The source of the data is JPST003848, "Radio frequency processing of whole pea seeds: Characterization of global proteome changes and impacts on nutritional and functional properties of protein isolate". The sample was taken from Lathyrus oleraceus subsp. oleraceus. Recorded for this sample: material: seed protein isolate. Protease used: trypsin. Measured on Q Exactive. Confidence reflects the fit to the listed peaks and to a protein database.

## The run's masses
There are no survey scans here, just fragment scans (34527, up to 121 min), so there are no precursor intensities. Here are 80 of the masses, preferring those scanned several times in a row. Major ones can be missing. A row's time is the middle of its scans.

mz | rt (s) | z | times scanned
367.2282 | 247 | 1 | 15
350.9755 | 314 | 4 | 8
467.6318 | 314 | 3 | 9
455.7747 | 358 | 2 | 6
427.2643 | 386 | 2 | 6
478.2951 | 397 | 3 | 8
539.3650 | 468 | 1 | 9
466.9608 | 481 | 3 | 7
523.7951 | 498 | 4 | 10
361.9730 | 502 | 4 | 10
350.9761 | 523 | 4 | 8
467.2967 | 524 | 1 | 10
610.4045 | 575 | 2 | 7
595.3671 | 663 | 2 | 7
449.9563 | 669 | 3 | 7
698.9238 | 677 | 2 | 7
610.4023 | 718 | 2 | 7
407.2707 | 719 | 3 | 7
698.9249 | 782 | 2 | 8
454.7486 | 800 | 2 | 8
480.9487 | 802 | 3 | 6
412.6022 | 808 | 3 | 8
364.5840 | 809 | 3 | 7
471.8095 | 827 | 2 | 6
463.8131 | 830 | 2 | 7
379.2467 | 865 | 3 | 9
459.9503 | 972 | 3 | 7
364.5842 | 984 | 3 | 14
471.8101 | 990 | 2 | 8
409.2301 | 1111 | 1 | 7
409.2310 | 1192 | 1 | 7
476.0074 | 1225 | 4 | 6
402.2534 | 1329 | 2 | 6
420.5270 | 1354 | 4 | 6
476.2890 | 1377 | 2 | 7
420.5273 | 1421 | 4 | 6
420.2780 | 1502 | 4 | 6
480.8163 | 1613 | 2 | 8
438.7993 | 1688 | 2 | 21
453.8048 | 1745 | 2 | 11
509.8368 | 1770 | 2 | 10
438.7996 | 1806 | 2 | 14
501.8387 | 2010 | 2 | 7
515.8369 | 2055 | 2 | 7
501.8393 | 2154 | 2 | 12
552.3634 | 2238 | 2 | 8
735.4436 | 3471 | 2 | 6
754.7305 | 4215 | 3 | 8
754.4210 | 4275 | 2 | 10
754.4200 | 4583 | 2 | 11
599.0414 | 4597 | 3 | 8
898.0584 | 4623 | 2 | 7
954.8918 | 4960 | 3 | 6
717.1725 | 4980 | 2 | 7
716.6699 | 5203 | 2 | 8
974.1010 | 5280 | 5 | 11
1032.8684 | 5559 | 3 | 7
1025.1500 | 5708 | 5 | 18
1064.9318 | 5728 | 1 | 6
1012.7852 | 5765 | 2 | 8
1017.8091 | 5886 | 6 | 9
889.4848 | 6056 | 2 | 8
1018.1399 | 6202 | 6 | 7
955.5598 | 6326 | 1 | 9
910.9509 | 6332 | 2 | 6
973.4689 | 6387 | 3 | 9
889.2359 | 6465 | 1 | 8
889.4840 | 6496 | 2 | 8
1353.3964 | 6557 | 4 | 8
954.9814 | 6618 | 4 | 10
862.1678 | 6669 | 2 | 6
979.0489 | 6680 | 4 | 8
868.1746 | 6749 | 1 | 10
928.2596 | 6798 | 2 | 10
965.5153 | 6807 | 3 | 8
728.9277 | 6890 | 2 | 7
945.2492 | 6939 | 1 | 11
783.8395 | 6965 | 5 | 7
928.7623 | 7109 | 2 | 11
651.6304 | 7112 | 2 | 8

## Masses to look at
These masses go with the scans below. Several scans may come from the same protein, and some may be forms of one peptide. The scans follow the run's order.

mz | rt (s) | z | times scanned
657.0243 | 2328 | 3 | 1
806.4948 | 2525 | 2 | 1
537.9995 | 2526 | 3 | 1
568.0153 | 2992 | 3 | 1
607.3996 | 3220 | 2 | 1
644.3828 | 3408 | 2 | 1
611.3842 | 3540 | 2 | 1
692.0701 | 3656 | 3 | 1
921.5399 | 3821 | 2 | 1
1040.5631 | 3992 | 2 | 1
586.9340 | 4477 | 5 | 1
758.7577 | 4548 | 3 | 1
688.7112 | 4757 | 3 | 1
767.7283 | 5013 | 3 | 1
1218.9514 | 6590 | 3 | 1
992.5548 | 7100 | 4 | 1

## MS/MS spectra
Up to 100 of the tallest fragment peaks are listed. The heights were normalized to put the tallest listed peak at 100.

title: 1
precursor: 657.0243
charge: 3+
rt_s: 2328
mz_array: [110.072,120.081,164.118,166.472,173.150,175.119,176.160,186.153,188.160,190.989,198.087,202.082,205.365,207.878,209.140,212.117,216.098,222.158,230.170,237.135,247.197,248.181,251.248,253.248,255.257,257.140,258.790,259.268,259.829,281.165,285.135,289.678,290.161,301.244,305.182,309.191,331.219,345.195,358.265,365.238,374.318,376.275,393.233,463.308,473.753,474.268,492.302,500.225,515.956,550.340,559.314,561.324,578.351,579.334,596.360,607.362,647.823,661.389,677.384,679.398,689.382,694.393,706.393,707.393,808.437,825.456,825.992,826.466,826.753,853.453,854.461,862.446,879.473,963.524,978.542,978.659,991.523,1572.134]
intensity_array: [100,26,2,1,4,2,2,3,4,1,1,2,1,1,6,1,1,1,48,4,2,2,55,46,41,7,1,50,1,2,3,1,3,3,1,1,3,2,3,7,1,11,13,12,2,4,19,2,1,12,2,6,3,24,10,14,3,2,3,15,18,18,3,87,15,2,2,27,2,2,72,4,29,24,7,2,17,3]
Candidate: (tmt)-YVSQFHVANSGSSK(tmt) - 0.99
From: Uncharacterized protein (KIW84_050534, A0A9D5ACI6)
Identified fragments: y1 at 376.28, y2 at 463.31, y3 at 550.34, y4 at 607.36, y5 at 694.39, y6 at 808.44, y7 at 879.47, y8 at 978.54, b1 at 393.23, b2 at 492.30, b3 at 579.33, b4 at 707.39, b5 at 854.46, b6 at 991.52, y1-H2O at 358.27, y7-NH3 at 862.45, b3-H2O at 561.32, b4-H2O at 689.38, a1 at 365.24, a4 at 679.40, a5 at 826.47, a6 at 963.52, int(SQ-H2O) at 198.09, int(NS) at 202.08, int(HV-CO) at 209.14, int(SQ) at 216.10, int(HV) at 237.14, int(FH-CO) at 257.14, int(FH) at 285.14, int(SQFH) at 500.23, H immonium at 110.07, F immonium at 120.08, tag ion at 230.17

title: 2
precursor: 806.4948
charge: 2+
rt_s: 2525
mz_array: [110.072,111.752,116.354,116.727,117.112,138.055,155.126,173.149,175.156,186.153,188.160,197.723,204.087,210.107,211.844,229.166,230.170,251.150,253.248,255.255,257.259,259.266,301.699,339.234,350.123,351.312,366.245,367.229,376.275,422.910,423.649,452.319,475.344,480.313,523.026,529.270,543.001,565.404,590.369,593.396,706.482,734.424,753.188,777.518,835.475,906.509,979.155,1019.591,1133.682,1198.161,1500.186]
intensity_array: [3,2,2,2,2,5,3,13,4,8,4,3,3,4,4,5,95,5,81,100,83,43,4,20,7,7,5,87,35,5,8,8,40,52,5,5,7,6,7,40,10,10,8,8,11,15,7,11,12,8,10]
Candidate: (tmt)-HIIIATGSDVK(tmt) - 0.99
From: Dihydrolipoyl dehydrogenase, mitochondrial (LPD, P31023)
Identified fragments: y1 at 376.28, y2 at 475.34, y3 at 590.37, y5 at 734.42, y6 at 835.48, y7 at 906.51, y8 at 1019.59, b1 at 367.23, b2 at 480.31, b3 at 593.40, b4 at 706.48, b5 at 777.52, a1 at 339.23, a2 at 452.32, a3 at 565.40, H immonium at 110.07, tag ion at 230.17

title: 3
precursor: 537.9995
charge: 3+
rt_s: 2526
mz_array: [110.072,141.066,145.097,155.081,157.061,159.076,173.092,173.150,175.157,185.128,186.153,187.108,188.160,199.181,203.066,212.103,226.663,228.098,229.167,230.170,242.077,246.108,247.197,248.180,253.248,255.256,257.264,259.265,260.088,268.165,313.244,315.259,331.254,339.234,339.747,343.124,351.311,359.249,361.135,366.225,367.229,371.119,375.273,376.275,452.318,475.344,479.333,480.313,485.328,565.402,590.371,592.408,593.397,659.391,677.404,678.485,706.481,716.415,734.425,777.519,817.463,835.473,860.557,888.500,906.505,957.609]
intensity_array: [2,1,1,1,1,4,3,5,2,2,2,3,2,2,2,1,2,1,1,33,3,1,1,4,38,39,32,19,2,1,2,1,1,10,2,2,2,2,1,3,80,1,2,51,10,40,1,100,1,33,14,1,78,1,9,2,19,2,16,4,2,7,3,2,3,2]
The same neutral mass as scan 2, in a different charge state and at about the same time. Shared peaks include scan 2's b4, b5, y1, y2, y3, y5, y6 and y7.
Candidate: (tmt)-HIIIATGSDVK(tmt) - 0.99
From: Dihydrolipoyl dehydrogenase, mitochondrial (LPD, P31023)
Identified fragments: y1 at 376.28, y2 at 475.34, y3 at 590.37, y4 at 677.40, y5 at 734.43, y6 at 835.47, y7 at 906.51, b1 at 367.23, b2 at 480.31, b3 at 593.40, b4 at 706.48, b5 at 777.52, y1-NH3 at 359.25, y4-H2O at 659.39, y5-H2O at 716.42, y6-H2O at 817.46, y7-H2O at 888.50, b6-H2O at 860.56, a1 at 339.23, a2 at 452.32, a3 at 565.40, a4 at 678.49, int(TG-H2O) at 141.07, int(AT-CO) at 145.10, int(AT-H2O) at 155.08, int(TG) at 159.08, int(AT) at 173.09, int(IA) at 185.13, int(SD) at 203.07, int(TGS-H2O) at 228.10, int(GSD-H2O) at 242.08, int(TGS) at 246.11, int(GSD) at 260.09, int(TGSD) at 361.14, H immonium at 110.07, tag ion at 230.17

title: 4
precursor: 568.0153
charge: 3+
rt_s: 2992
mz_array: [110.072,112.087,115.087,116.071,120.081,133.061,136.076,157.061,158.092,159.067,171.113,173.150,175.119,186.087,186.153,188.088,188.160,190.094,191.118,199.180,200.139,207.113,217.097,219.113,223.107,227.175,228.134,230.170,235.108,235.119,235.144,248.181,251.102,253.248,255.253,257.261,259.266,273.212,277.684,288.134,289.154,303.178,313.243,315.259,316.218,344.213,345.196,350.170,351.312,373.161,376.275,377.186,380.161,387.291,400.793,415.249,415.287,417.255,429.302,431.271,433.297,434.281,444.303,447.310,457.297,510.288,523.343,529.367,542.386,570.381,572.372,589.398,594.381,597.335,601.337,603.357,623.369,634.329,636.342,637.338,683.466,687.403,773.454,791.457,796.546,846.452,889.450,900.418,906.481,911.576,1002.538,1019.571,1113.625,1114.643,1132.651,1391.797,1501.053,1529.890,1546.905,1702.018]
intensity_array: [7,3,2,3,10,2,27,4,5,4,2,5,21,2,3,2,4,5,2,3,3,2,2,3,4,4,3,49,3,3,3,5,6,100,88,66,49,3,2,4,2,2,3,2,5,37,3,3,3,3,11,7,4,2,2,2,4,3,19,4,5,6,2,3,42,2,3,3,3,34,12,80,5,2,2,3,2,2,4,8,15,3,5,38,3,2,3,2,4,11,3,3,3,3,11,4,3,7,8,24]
Candidate: (tmt)-NIILLDSDGK(tmt)R - 0.99
From: Coatomer subunit zeta (KIW84_014668, A0A9D5BNV5)
Identified fragments: y1 at 175.12, y3 at 589.40, y5 at 791.46, y6 at 906.48, y7 at 1019.57, y7 2+ at 510.29, y8 at 1132.65, y9 2+ at 623.37, b1 at 344.21, b2 at 457.30, b3 at 570.38, b4 at 683.47, b5 at 796.55, b6 at 911.58, b8 at 1113.63, y1-NH3 at 158.09, y3-NH3 at 572.37, y4-NH3 at 687.40, y6-NH3 at 889.45, y7-NH3 at 1002.54, y8-H2O at 1114.64, a1 at 316.22, a2 at 429.30, a3 at 542.39, prec at 1702.02, R-NH3 immonium at 112.09, tag ion at 230.17

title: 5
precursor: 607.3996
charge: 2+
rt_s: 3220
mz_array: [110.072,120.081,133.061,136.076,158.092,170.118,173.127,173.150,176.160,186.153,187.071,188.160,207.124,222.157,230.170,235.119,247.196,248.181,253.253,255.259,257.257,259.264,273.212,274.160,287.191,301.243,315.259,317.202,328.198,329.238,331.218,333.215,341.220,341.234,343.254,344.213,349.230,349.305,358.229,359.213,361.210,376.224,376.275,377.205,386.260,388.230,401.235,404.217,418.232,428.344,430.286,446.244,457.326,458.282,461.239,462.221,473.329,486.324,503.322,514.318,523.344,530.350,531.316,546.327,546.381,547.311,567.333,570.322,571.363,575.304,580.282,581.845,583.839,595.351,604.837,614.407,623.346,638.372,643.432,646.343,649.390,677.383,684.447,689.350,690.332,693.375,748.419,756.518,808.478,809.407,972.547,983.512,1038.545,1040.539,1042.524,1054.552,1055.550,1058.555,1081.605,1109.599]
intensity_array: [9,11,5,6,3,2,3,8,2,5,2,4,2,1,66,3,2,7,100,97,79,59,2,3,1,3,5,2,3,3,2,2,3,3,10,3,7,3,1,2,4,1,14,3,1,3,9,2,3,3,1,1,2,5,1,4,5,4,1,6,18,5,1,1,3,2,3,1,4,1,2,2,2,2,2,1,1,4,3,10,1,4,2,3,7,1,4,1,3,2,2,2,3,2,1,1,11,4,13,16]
Candidate: (tmt)-VELLGPK(tmt) - 0.90
From: ER membrane protein complex subunit 4 (KIW84_060696, A0A9D5A1A3)
Identified fragments: y1 at 376.28, y2 at 473.33, y3 at 530.35, y4 at 643.43, y5 at 756.52, b1 at 329.24, b2 at 458.28, b3 at 571.36, b4 at 684.45, a1 at 301.24, a2 at 430.29, tag ion at 230.17

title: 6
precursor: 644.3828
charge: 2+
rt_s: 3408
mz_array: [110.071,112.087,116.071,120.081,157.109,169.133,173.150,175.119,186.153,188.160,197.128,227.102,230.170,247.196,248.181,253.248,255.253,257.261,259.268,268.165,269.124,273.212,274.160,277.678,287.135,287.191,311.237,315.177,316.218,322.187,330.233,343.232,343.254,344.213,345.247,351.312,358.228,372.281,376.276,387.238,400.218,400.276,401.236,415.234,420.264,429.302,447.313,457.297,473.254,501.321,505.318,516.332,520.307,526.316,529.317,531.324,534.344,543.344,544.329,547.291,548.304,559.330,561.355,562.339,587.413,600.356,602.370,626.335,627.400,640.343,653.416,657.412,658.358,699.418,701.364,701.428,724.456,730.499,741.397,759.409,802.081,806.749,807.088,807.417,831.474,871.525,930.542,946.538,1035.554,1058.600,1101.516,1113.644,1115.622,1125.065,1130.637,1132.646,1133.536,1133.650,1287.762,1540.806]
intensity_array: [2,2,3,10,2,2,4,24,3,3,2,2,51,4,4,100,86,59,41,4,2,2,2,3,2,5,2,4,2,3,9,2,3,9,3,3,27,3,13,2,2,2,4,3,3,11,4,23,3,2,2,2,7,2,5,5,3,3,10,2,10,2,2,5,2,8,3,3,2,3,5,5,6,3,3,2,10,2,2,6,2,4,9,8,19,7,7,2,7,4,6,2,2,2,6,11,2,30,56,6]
Candidate: (tmt)-QVPVAFLER - 0.99
From: Uncharacterized protein (KIW84_073386, A0A9D4VPC1)
Identified fragments: y1 at 175.12, y7 at 831.47, y8 at 930.54, b1 at 358.23, b2 at 457.30, b4 at 653.42, b5 at 724.46, b6 at 871.53, b8 at 1113.64, y1-H2O at 157.11, y2-NH3 at 287.14, y3-NH3 at 400.22, y4-NH3 at 547.29, a1 at 330.23, a2 at 429.30, prec at 1287.76, R-NH3 immonium at 112.09, F immonium at 120.08, tag ion at 230.17

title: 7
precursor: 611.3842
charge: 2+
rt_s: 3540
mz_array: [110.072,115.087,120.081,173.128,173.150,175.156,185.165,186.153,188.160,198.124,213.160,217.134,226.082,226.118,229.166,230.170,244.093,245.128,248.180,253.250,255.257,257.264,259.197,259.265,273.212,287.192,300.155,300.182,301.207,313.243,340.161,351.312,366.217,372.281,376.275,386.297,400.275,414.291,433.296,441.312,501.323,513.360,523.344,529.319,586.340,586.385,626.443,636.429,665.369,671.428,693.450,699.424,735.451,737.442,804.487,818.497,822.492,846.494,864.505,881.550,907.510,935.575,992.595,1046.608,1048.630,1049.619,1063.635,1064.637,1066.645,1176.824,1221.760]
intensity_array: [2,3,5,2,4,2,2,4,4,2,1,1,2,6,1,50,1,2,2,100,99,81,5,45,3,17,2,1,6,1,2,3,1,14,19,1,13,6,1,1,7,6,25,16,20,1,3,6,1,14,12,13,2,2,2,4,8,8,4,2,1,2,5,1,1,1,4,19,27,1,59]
Candidate: (tmt)-GIEGLFK(tmt) - 0.99
From: Dihydrolipoyl dehydrogenase, mitochondrial (LPD, P31023)
Identified fragments: y1 at 376.28, y2 at 523.34, y3 at 636.43, y4 at 693.45, y5 at 822.49, y6 at 935.58, b1 at 287.19, b2 at 400.28, b3 at 529.32, b4 at 586.34, b5 at 699.42, b6 at 846.49, y5-H2O at 804.49, a1 at 259.20, a2 at 372.28, a3 at 501.32, a5 at 671.43, a6 at 818.50, prec at 1221.76, int(IEG) at 300.16, F immonium at 120.08, tag ion at 230.17

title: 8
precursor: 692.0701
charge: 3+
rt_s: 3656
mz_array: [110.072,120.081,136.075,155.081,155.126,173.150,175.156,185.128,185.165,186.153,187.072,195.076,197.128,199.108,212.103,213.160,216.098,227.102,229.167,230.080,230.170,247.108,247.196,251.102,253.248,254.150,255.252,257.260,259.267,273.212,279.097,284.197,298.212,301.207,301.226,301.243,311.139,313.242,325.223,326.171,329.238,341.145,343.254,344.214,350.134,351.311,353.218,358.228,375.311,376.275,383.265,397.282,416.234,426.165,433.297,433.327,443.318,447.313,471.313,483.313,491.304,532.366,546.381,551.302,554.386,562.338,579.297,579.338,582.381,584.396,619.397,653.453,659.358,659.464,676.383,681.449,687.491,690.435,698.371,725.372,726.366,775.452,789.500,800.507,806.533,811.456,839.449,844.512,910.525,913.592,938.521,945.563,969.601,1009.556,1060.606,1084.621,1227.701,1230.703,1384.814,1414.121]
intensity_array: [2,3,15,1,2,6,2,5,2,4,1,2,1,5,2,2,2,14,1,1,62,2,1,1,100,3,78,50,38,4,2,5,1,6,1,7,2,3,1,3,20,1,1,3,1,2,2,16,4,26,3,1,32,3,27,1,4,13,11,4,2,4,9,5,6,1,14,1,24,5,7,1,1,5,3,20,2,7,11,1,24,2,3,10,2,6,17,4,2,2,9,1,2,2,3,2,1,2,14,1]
Candidate: (tmt)-VPGVVYTNPEVASVGK(tmt) - 0.99
From: Dihydrolipoyl dehydrogenase, mitochondrial (LPD, P31023)
Identified fragments: y1 at 376.28, y2 at 433.30, y3 at 532.37, y4 at 619.40, y5 at 690.44, y6 at 789.50, b1 at 329.24, b3 at 483.31, b4 at 582.38, b5 at 681.45, b6 at 844.51, b7 at 945.56, a1 at 301.24, a4 at 554.39, a5 at 653.45, int(PGV) at 254.15, int(PEV) at 326.17, int(NPE) at 341.15, int(PGVV) at 353.22, Y immonium at 136.08, tag ion at 230.17
Probably mixed in: (tmt)-ADYFLVAK(tmt) (2+, m/z 692.92): b2 at 416.23, y2 at 447.31, y3 at 546.38, b3 at 579.30, y4 at 659.46, b4 at 726.37, y5 at 806.53, b5 at 839.45, b6 at 938.52, y6 at 969.60, b7 at 1009.56, y7 at 1084.62

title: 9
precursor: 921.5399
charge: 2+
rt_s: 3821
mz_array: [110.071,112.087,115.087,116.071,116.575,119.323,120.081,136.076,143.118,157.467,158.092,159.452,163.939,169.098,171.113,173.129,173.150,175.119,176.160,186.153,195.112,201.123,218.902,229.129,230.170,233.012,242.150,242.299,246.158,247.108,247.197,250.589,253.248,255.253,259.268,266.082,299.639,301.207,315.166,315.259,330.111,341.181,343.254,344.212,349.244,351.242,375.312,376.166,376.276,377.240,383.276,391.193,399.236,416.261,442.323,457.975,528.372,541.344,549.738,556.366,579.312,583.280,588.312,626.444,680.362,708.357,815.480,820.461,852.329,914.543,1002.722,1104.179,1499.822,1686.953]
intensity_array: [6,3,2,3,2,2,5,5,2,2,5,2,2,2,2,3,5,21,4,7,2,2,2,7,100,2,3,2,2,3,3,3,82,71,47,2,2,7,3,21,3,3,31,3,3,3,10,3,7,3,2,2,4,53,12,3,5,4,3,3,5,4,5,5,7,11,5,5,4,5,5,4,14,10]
Candidate: (tmt)-IVNTGTVLQVGDGIAR - 0.99
From: ATP synthase subunit alpha, chloroplastic (atpA, P08215)
Identified fragments: y1 at 175.12, y2 at 246.16, y4 at 416.26, y6 at 588.31, y15 at 1499.82, b1 at 343.25, b2 at 442.32, b3 at 556.37, b6 at 815.48, b7 at 914.54, y1-NH3 at 158.09, y2-NH3 at 229.13, y4-NH3 at 399.24, a1 at 315.26, a3 at 528.37, int(GIA) at 242.15, int(VNT) at 315.17, R-NH3 immonium at 112.09, tag ion at 230.17

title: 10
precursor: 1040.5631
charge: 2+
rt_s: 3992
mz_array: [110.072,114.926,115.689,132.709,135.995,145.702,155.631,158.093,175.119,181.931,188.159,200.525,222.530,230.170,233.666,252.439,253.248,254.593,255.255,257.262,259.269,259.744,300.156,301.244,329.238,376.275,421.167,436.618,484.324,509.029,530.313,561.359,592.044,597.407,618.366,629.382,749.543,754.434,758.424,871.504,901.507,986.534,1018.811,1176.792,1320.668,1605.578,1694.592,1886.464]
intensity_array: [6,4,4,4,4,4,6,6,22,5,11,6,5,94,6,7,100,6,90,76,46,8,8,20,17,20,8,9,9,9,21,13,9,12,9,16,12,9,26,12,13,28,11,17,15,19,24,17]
Candidate: (tmt)-VSNVEIDLAAM(ox)MGQK(tmt) - 0.50; else (tmt)-VSNVEIDLAAMM(ox)GQK(tmt) - 0.45
From: Dihydrolipoyl dehydrogenase, mitochondrial (LPD, P31023)
Identified fragments for the leading candidate: y1 at 376.28, y3 at 561.36, b1 at 329.24, b3 at 530.31, b4 at 629.38, b5 at 758.42, b6 at 871.50, b7 at 986.53, a1 at 301.24, tag ion at 230.17

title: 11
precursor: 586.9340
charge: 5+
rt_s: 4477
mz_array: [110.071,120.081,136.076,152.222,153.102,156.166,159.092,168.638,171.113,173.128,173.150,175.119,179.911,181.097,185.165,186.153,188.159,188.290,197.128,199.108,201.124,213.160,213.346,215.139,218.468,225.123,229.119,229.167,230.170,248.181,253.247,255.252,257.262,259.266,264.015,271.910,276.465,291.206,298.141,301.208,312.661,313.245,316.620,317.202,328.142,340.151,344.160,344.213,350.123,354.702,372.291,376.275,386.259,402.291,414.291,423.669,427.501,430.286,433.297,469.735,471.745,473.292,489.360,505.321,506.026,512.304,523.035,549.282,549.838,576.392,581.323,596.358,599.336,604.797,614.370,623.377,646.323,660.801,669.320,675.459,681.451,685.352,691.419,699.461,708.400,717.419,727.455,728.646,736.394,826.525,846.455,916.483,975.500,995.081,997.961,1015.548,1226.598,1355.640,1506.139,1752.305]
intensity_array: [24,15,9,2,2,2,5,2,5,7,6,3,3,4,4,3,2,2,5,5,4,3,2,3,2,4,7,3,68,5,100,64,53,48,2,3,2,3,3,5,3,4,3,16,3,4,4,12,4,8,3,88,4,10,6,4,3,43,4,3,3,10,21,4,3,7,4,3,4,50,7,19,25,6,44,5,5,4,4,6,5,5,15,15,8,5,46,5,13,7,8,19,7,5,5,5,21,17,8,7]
Candidate: (tmt)-NPASHPTYEEMIK(tmt)DAIVSLK(tmt) - 0.99
From: Histone H1 (P08283)
Identified fragments: y1 at 376.28, y2 at 489.36, y3 at 576.39, y4 at 675.46, b1 at 344.21, b3 at 512.30, b4 at 599.34, b5 at 736.39, b8 2+ at 549.28, b9 at 1226.60, b10 at 1355.64, y5-NH3 2+ at 386.26, b4-H2O at 581.32, b7-H2O at 916.48, b9-H2O 2+ at 604.80, b10-H2O 2+ at 669.32, a5 at 708.40, int(MIK(tmt)D) at 717.42, H immonium at 110.07, Y immonium at 136.08, tag ion at 230.17

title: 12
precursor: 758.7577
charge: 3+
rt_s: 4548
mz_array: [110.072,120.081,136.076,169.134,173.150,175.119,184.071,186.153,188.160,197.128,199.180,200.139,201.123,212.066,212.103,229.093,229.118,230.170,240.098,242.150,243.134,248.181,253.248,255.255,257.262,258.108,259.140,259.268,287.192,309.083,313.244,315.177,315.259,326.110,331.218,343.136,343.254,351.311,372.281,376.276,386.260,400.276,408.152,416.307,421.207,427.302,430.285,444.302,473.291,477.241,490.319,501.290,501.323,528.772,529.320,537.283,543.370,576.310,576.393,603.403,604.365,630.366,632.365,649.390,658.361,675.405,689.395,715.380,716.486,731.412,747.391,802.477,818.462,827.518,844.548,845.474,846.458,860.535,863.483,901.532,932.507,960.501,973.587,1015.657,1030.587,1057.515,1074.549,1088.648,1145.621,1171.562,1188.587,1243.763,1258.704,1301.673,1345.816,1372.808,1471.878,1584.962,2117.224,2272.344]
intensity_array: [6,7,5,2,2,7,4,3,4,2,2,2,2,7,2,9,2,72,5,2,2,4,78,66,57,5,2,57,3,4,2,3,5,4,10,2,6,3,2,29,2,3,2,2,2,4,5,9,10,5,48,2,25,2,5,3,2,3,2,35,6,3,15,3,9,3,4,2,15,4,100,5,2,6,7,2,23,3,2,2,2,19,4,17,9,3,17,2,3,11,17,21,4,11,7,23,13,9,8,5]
Candidate: (tmt)-TLGMDVNNNLEQLINK(tmt) - 0.99
From: Uncharacterized protein (KIW84_050534, A0A9D5ACI6)
Identified fragments: y1 at 376.28, y2 at 490.32, y3 at 603.40, y4 at 716.49, y5 at 844.55, y6 at 973.59, b1 at 331.22, b2 at 444.30, b3 at 501.32, b4 at 632.37, b5 at 747.39, b6 at 846.46, b7 at 960.50, b8 at 1074.55, b9 at 1188.59, b10 at 1301.67, y2-NH3 at 473.29, y5-NH3 at 827.52, b8-NH3 at 1057.52, b9-NH3 at 1171.56, a2 at 416.31, a4 at 604.37, a6 at 818.46, a7 at 932.51, int(NNN) at 343.14, tag ion at 230.17
Probably mixed in: (tmt)-LSIK(tmt)DIDEVILVGGSTR (3+, m/z 758.46): y1 at 175.12, b2 at 430.29, y5 at 477.24, b3 at 543.37, y6 at 576.31, y7 at 689.40, y8 at 802.48, b5 at 1015.66, y10 at 1030.59, y11 at 1145.62, b7 at 1243.76, y12 at 1258.70, b8 at 1372.81, b9 at 1471.88, b10 at 1584.96

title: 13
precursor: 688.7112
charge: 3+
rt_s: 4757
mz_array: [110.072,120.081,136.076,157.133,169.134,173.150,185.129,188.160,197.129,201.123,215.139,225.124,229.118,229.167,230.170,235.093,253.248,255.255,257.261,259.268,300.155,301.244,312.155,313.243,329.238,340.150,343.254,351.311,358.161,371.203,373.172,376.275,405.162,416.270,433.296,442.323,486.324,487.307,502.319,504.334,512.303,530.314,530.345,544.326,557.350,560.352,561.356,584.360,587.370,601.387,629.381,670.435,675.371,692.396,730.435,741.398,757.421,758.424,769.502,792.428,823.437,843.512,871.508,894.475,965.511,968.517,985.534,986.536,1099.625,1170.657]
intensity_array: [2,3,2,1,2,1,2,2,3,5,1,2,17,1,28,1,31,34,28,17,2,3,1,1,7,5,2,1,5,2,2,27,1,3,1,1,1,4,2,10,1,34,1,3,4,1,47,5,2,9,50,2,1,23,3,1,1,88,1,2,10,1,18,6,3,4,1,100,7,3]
Candidate: (tmt)-VSNVEIDLAAMMGQK(tmt) - 0.99
From: Dihydrolipoyl dehydrogenase, mitochondrial (LPD, P31023)
Identified fragments: y1 at 376.28, y2 at 504.33, y3 at 561.36, y4 at 692.40, y5 at 823.44, y6 at 894.48, y7 at 965.51, b1 at 329.24, b2 at 416.27, b3 at 530.31, b4 at 629.38, b5 at 758.42, b6 at 871.51, b7 at 986.54, b8 at 1099.63, b9 at 1170.66, y2-H2O at 486.32, y2-NH3 at 487.31, y3-NH3 at 544.33, y4-NH3 at 675.37, b3-H2O at 512.30, b5-NH3 at 741.40, b7-H2O at 968.52, a1 at 301.24, a3 at 502.32, a4 at 601.39, a6 at 843.51, int(LA-CO) at 157.13, int(LA) at 185.13, int(VE-CO) at 201.12, int(VE) at 229.12, int(DLA) at 300.16, int(EID-H2O) at 340.15, int(EID) at 358.16, int(AAMM) at 405.16, tag ion at 230.17

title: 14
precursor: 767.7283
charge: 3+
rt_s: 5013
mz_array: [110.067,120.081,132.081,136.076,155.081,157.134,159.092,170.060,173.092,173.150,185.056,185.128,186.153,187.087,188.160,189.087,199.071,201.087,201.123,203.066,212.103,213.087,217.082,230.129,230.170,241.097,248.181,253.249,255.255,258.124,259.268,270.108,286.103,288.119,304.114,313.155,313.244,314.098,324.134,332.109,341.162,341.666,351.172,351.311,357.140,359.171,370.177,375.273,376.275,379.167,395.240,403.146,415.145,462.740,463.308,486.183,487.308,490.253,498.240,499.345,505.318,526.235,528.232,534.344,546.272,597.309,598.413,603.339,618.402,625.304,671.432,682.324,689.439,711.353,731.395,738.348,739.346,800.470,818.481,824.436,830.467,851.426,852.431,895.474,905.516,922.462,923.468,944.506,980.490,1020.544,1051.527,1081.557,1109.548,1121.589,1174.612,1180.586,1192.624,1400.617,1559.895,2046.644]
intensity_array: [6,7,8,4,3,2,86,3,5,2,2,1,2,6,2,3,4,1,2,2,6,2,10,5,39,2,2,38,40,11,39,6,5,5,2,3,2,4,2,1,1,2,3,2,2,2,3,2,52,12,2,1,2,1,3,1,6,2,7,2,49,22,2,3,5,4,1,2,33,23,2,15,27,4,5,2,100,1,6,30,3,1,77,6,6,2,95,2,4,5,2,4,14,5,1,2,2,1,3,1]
Candidate: [+229.1629]-C[+45.9877]FVGGLAWATDSEALEK[+229.1629] - 0.90
From: RRM domain-containing protein (KIW84_074267, A0A9D4VRV7)
Identified fragments: y1 at 376.28, y2 at 505.32, y3 at 618.40, y4 at 689.44, y5 at 818.48, y6 at 905.52, y7 at 1020.54, y8 at 1121.59, y9 at 1192.62, b1 at 379.17, b2 at 526.24, b3 at 625.30, b4 at 682.32, b5 at 739.35, b6 at 852.43, b7 at 923.47, b8 at 1109.55, b9 at 1180.59, y2-H2O at 487.31, y4-H2O at 671.43, y5-H2O at 800.47, y9-H2O at 1174.61, a1 at 351.17, a2 at 498.24, a3 at 597.31, a5 at 711.35, a6 at 824.44, a7 at 895.47, a8 at 1081.56, int(AT-H2O) at 155.08, int(LA-CO) at 157.13, int(AT) at 173.09, int(DS-H2O) at 185.06, int(LA) at 185.13, int(TD-CO) at 189.09, int(TD-H2O) at 199.07, int(EA) at 201.09, int(DS) at 203.07, int(TD) at 217.08, int(AW-CO) at 230.13, int(AW) at 258.12, int(ATD-H2O) at 270.11, int(TDS-H2O) at 286.10, int(ATD) at 288.12, int(TDS) at 304.11, int(DSE-H2O) at 314.10, int(DSE) at 332.11, int(WAT-H2O) at 341.16, int(WAT) at 359.17, int(DSEA) at 403.15, F immonium at 120.08, W immonium at 159.09, tag ion at 230.17

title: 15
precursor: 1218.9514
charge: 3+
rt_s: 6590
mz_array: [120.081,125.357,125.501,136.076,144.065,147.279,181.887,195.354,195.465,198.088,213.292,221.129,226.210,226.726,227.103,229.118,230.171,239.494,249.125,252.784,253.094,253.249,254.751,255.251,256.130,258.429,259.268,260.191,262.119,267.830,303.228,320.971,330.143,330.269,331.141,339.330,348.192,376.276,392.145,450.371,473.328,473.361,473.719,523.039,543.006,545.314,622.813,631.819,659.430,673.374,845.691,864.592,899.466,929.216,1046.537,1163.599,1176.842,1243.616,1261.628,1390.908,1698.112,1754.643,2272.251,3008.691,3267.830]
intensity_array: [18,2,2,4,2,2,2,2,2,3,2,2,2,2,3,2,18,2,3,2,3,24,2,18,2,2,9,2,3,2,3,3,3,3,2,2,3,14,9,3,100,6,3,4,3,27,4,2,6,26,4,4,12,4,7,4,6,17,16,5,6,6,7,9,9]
Candidate: (tmt)-SLDQPEFNTFEDVLSLFYGESSNFSVPK(tmt) - 0.90
From: Lipoxygenase (KIW84_045817, A0A9D4XJZ1)
Identified fragments: y1 at 376.28, y2 at 473.33, y4 at 659.43, b3 at 545.31, b4 at 673.37, b6 at 899.47, b7 at 1046.54, b9 at 1261.63, b9-H2O at 1243.62, int(TF-CO) at 221.13, int(PE) at 227.10, int(LD) at 229.12, int(TF) at 249.13, int(FN) at 262.12, int(SLF) at 348.19, int(FED) at 392.15, F immonium at 120.08, Y immonium at 136.08, tag ion at 230.17

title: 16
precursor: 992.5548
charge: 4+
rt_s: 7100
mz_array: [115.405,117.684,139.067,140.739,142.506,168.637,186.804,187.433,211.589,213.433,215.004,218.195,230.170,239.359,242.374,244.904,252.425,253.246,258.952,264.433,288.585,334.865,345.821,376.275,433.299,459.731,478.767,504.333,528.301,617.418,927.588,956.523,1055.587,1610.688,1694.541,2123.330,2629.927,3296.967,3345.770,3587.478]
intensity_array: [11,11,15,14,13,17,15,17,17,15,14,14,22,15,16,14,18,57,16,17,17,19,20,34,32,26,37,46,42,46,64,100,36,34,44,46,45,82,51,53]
Candidate: [+229.1629]-AALENLDVILLC[+45.9877]IDEIIDGGILLETDPNVIAGK[+229.1629] - 0.60
From: Coatomer subunit zeta (KIW84_014668, A0A9D5BNV5), if the peptide is right
Identified fragments: y1 at 376.28, y2 at 433.30, y3 at 504.33, y4 at 617.42, y7 at 927.59, b7 at 956.52, b8 at 1055.59, tag ion at 230.17

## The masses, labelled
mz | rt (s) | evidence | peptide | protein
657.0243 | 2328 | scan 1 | (tmt)-YVSQFHVANSGSSK(tmt) | Uncharacterized protein (A0A9D5ACI6)
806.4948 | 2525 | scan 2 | (tmt)-HIIIATGSDVK(tmt) | LPD
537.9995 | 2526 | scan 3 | (tmt)-HIIIATGSDVK(tmt) | LPD
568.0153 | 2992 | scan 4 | (tmt)-NIILLDSDGK(tmt)R | Coatomer subunit zeta (A0A9D5BNV5)
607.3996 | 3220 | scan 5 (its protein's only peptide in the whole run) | (tmt)-VELLGPK(tmt) | ER membrane protein complex subunit 4 (A0A9D5A1A3) (rests on one peptide)
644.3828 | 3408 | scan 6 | (tmt)-QVPVAFLER | Uncharacterized protein (A0A9D4VPC1)
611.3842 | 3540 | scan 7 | (tmt)-GIEGLFK(tmt) | LPD
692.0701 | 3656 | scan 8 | (tmt)-VPGVVYTNPEVASVGK(tmt) | LPD
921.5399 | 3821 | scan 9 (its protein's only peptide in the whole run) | (tmt)-IVNTGTVLQVGDGIAR | atpA (rests on one peptide)
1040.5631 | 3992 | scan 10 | (tmt)-VSNVEIDLAAM(ox)MGQK(tmt) (site uncertain) | LPD
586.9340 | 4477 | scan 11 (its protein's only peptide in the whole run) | (tmt)-NPASHPTYEEMIK(tmt)DAIVSLK(tmt) | Histone H1 (P08283) (rests on one peptide)
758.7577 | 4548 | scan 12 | (tmt)-TLGMDVNNNLEQLINK(tmt) | Uncharacterized protein (A0A9D5ACI6)
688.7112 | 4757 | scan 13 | (tmt)-VSNVEIDLAAMMGQK(tmt) | LPD
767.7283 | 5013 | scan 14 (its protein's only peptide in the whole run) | [+229.1629]-C[+45.9877]FVGGLAWATDSEALEK[+229.1629] | RRM domain-containing protein (A0A9D4VRV7) (rests on one peptide)
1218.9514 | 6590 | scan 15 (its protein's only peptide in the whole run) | (tmt)-SLDQPEFNTFEDVLSLFYGESSNFSVPK(tmt) | Lipoxygenase (A0A9D4XJZ1) (rests on one peptide)
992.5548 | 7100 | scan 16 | [+229.1629]-AALENLDVILLC[+45.9877]IDEIIDGGILLETDPNVIAGK[+229.1629] (uncertain) | Coatomer subunit zeta (A0A9D5BNV5), if the peptide is right

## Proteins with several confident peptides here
- Scans 1 and 12: 2 peptides of Uncharacterized protein (KIW84_050534, A0A9D5ACI6). These scans cover residues 71-86 and 111-124 of its 133 residues.
- Scans 2, 3, 7, 8, 10 and 13: 4 peptides of Dihydrolipoyl dehydrogenase, mitochondrial (LPD, P31023). These scans cover residues 108-122, 132-138, 173-183 and 382-397 of its 501 residues.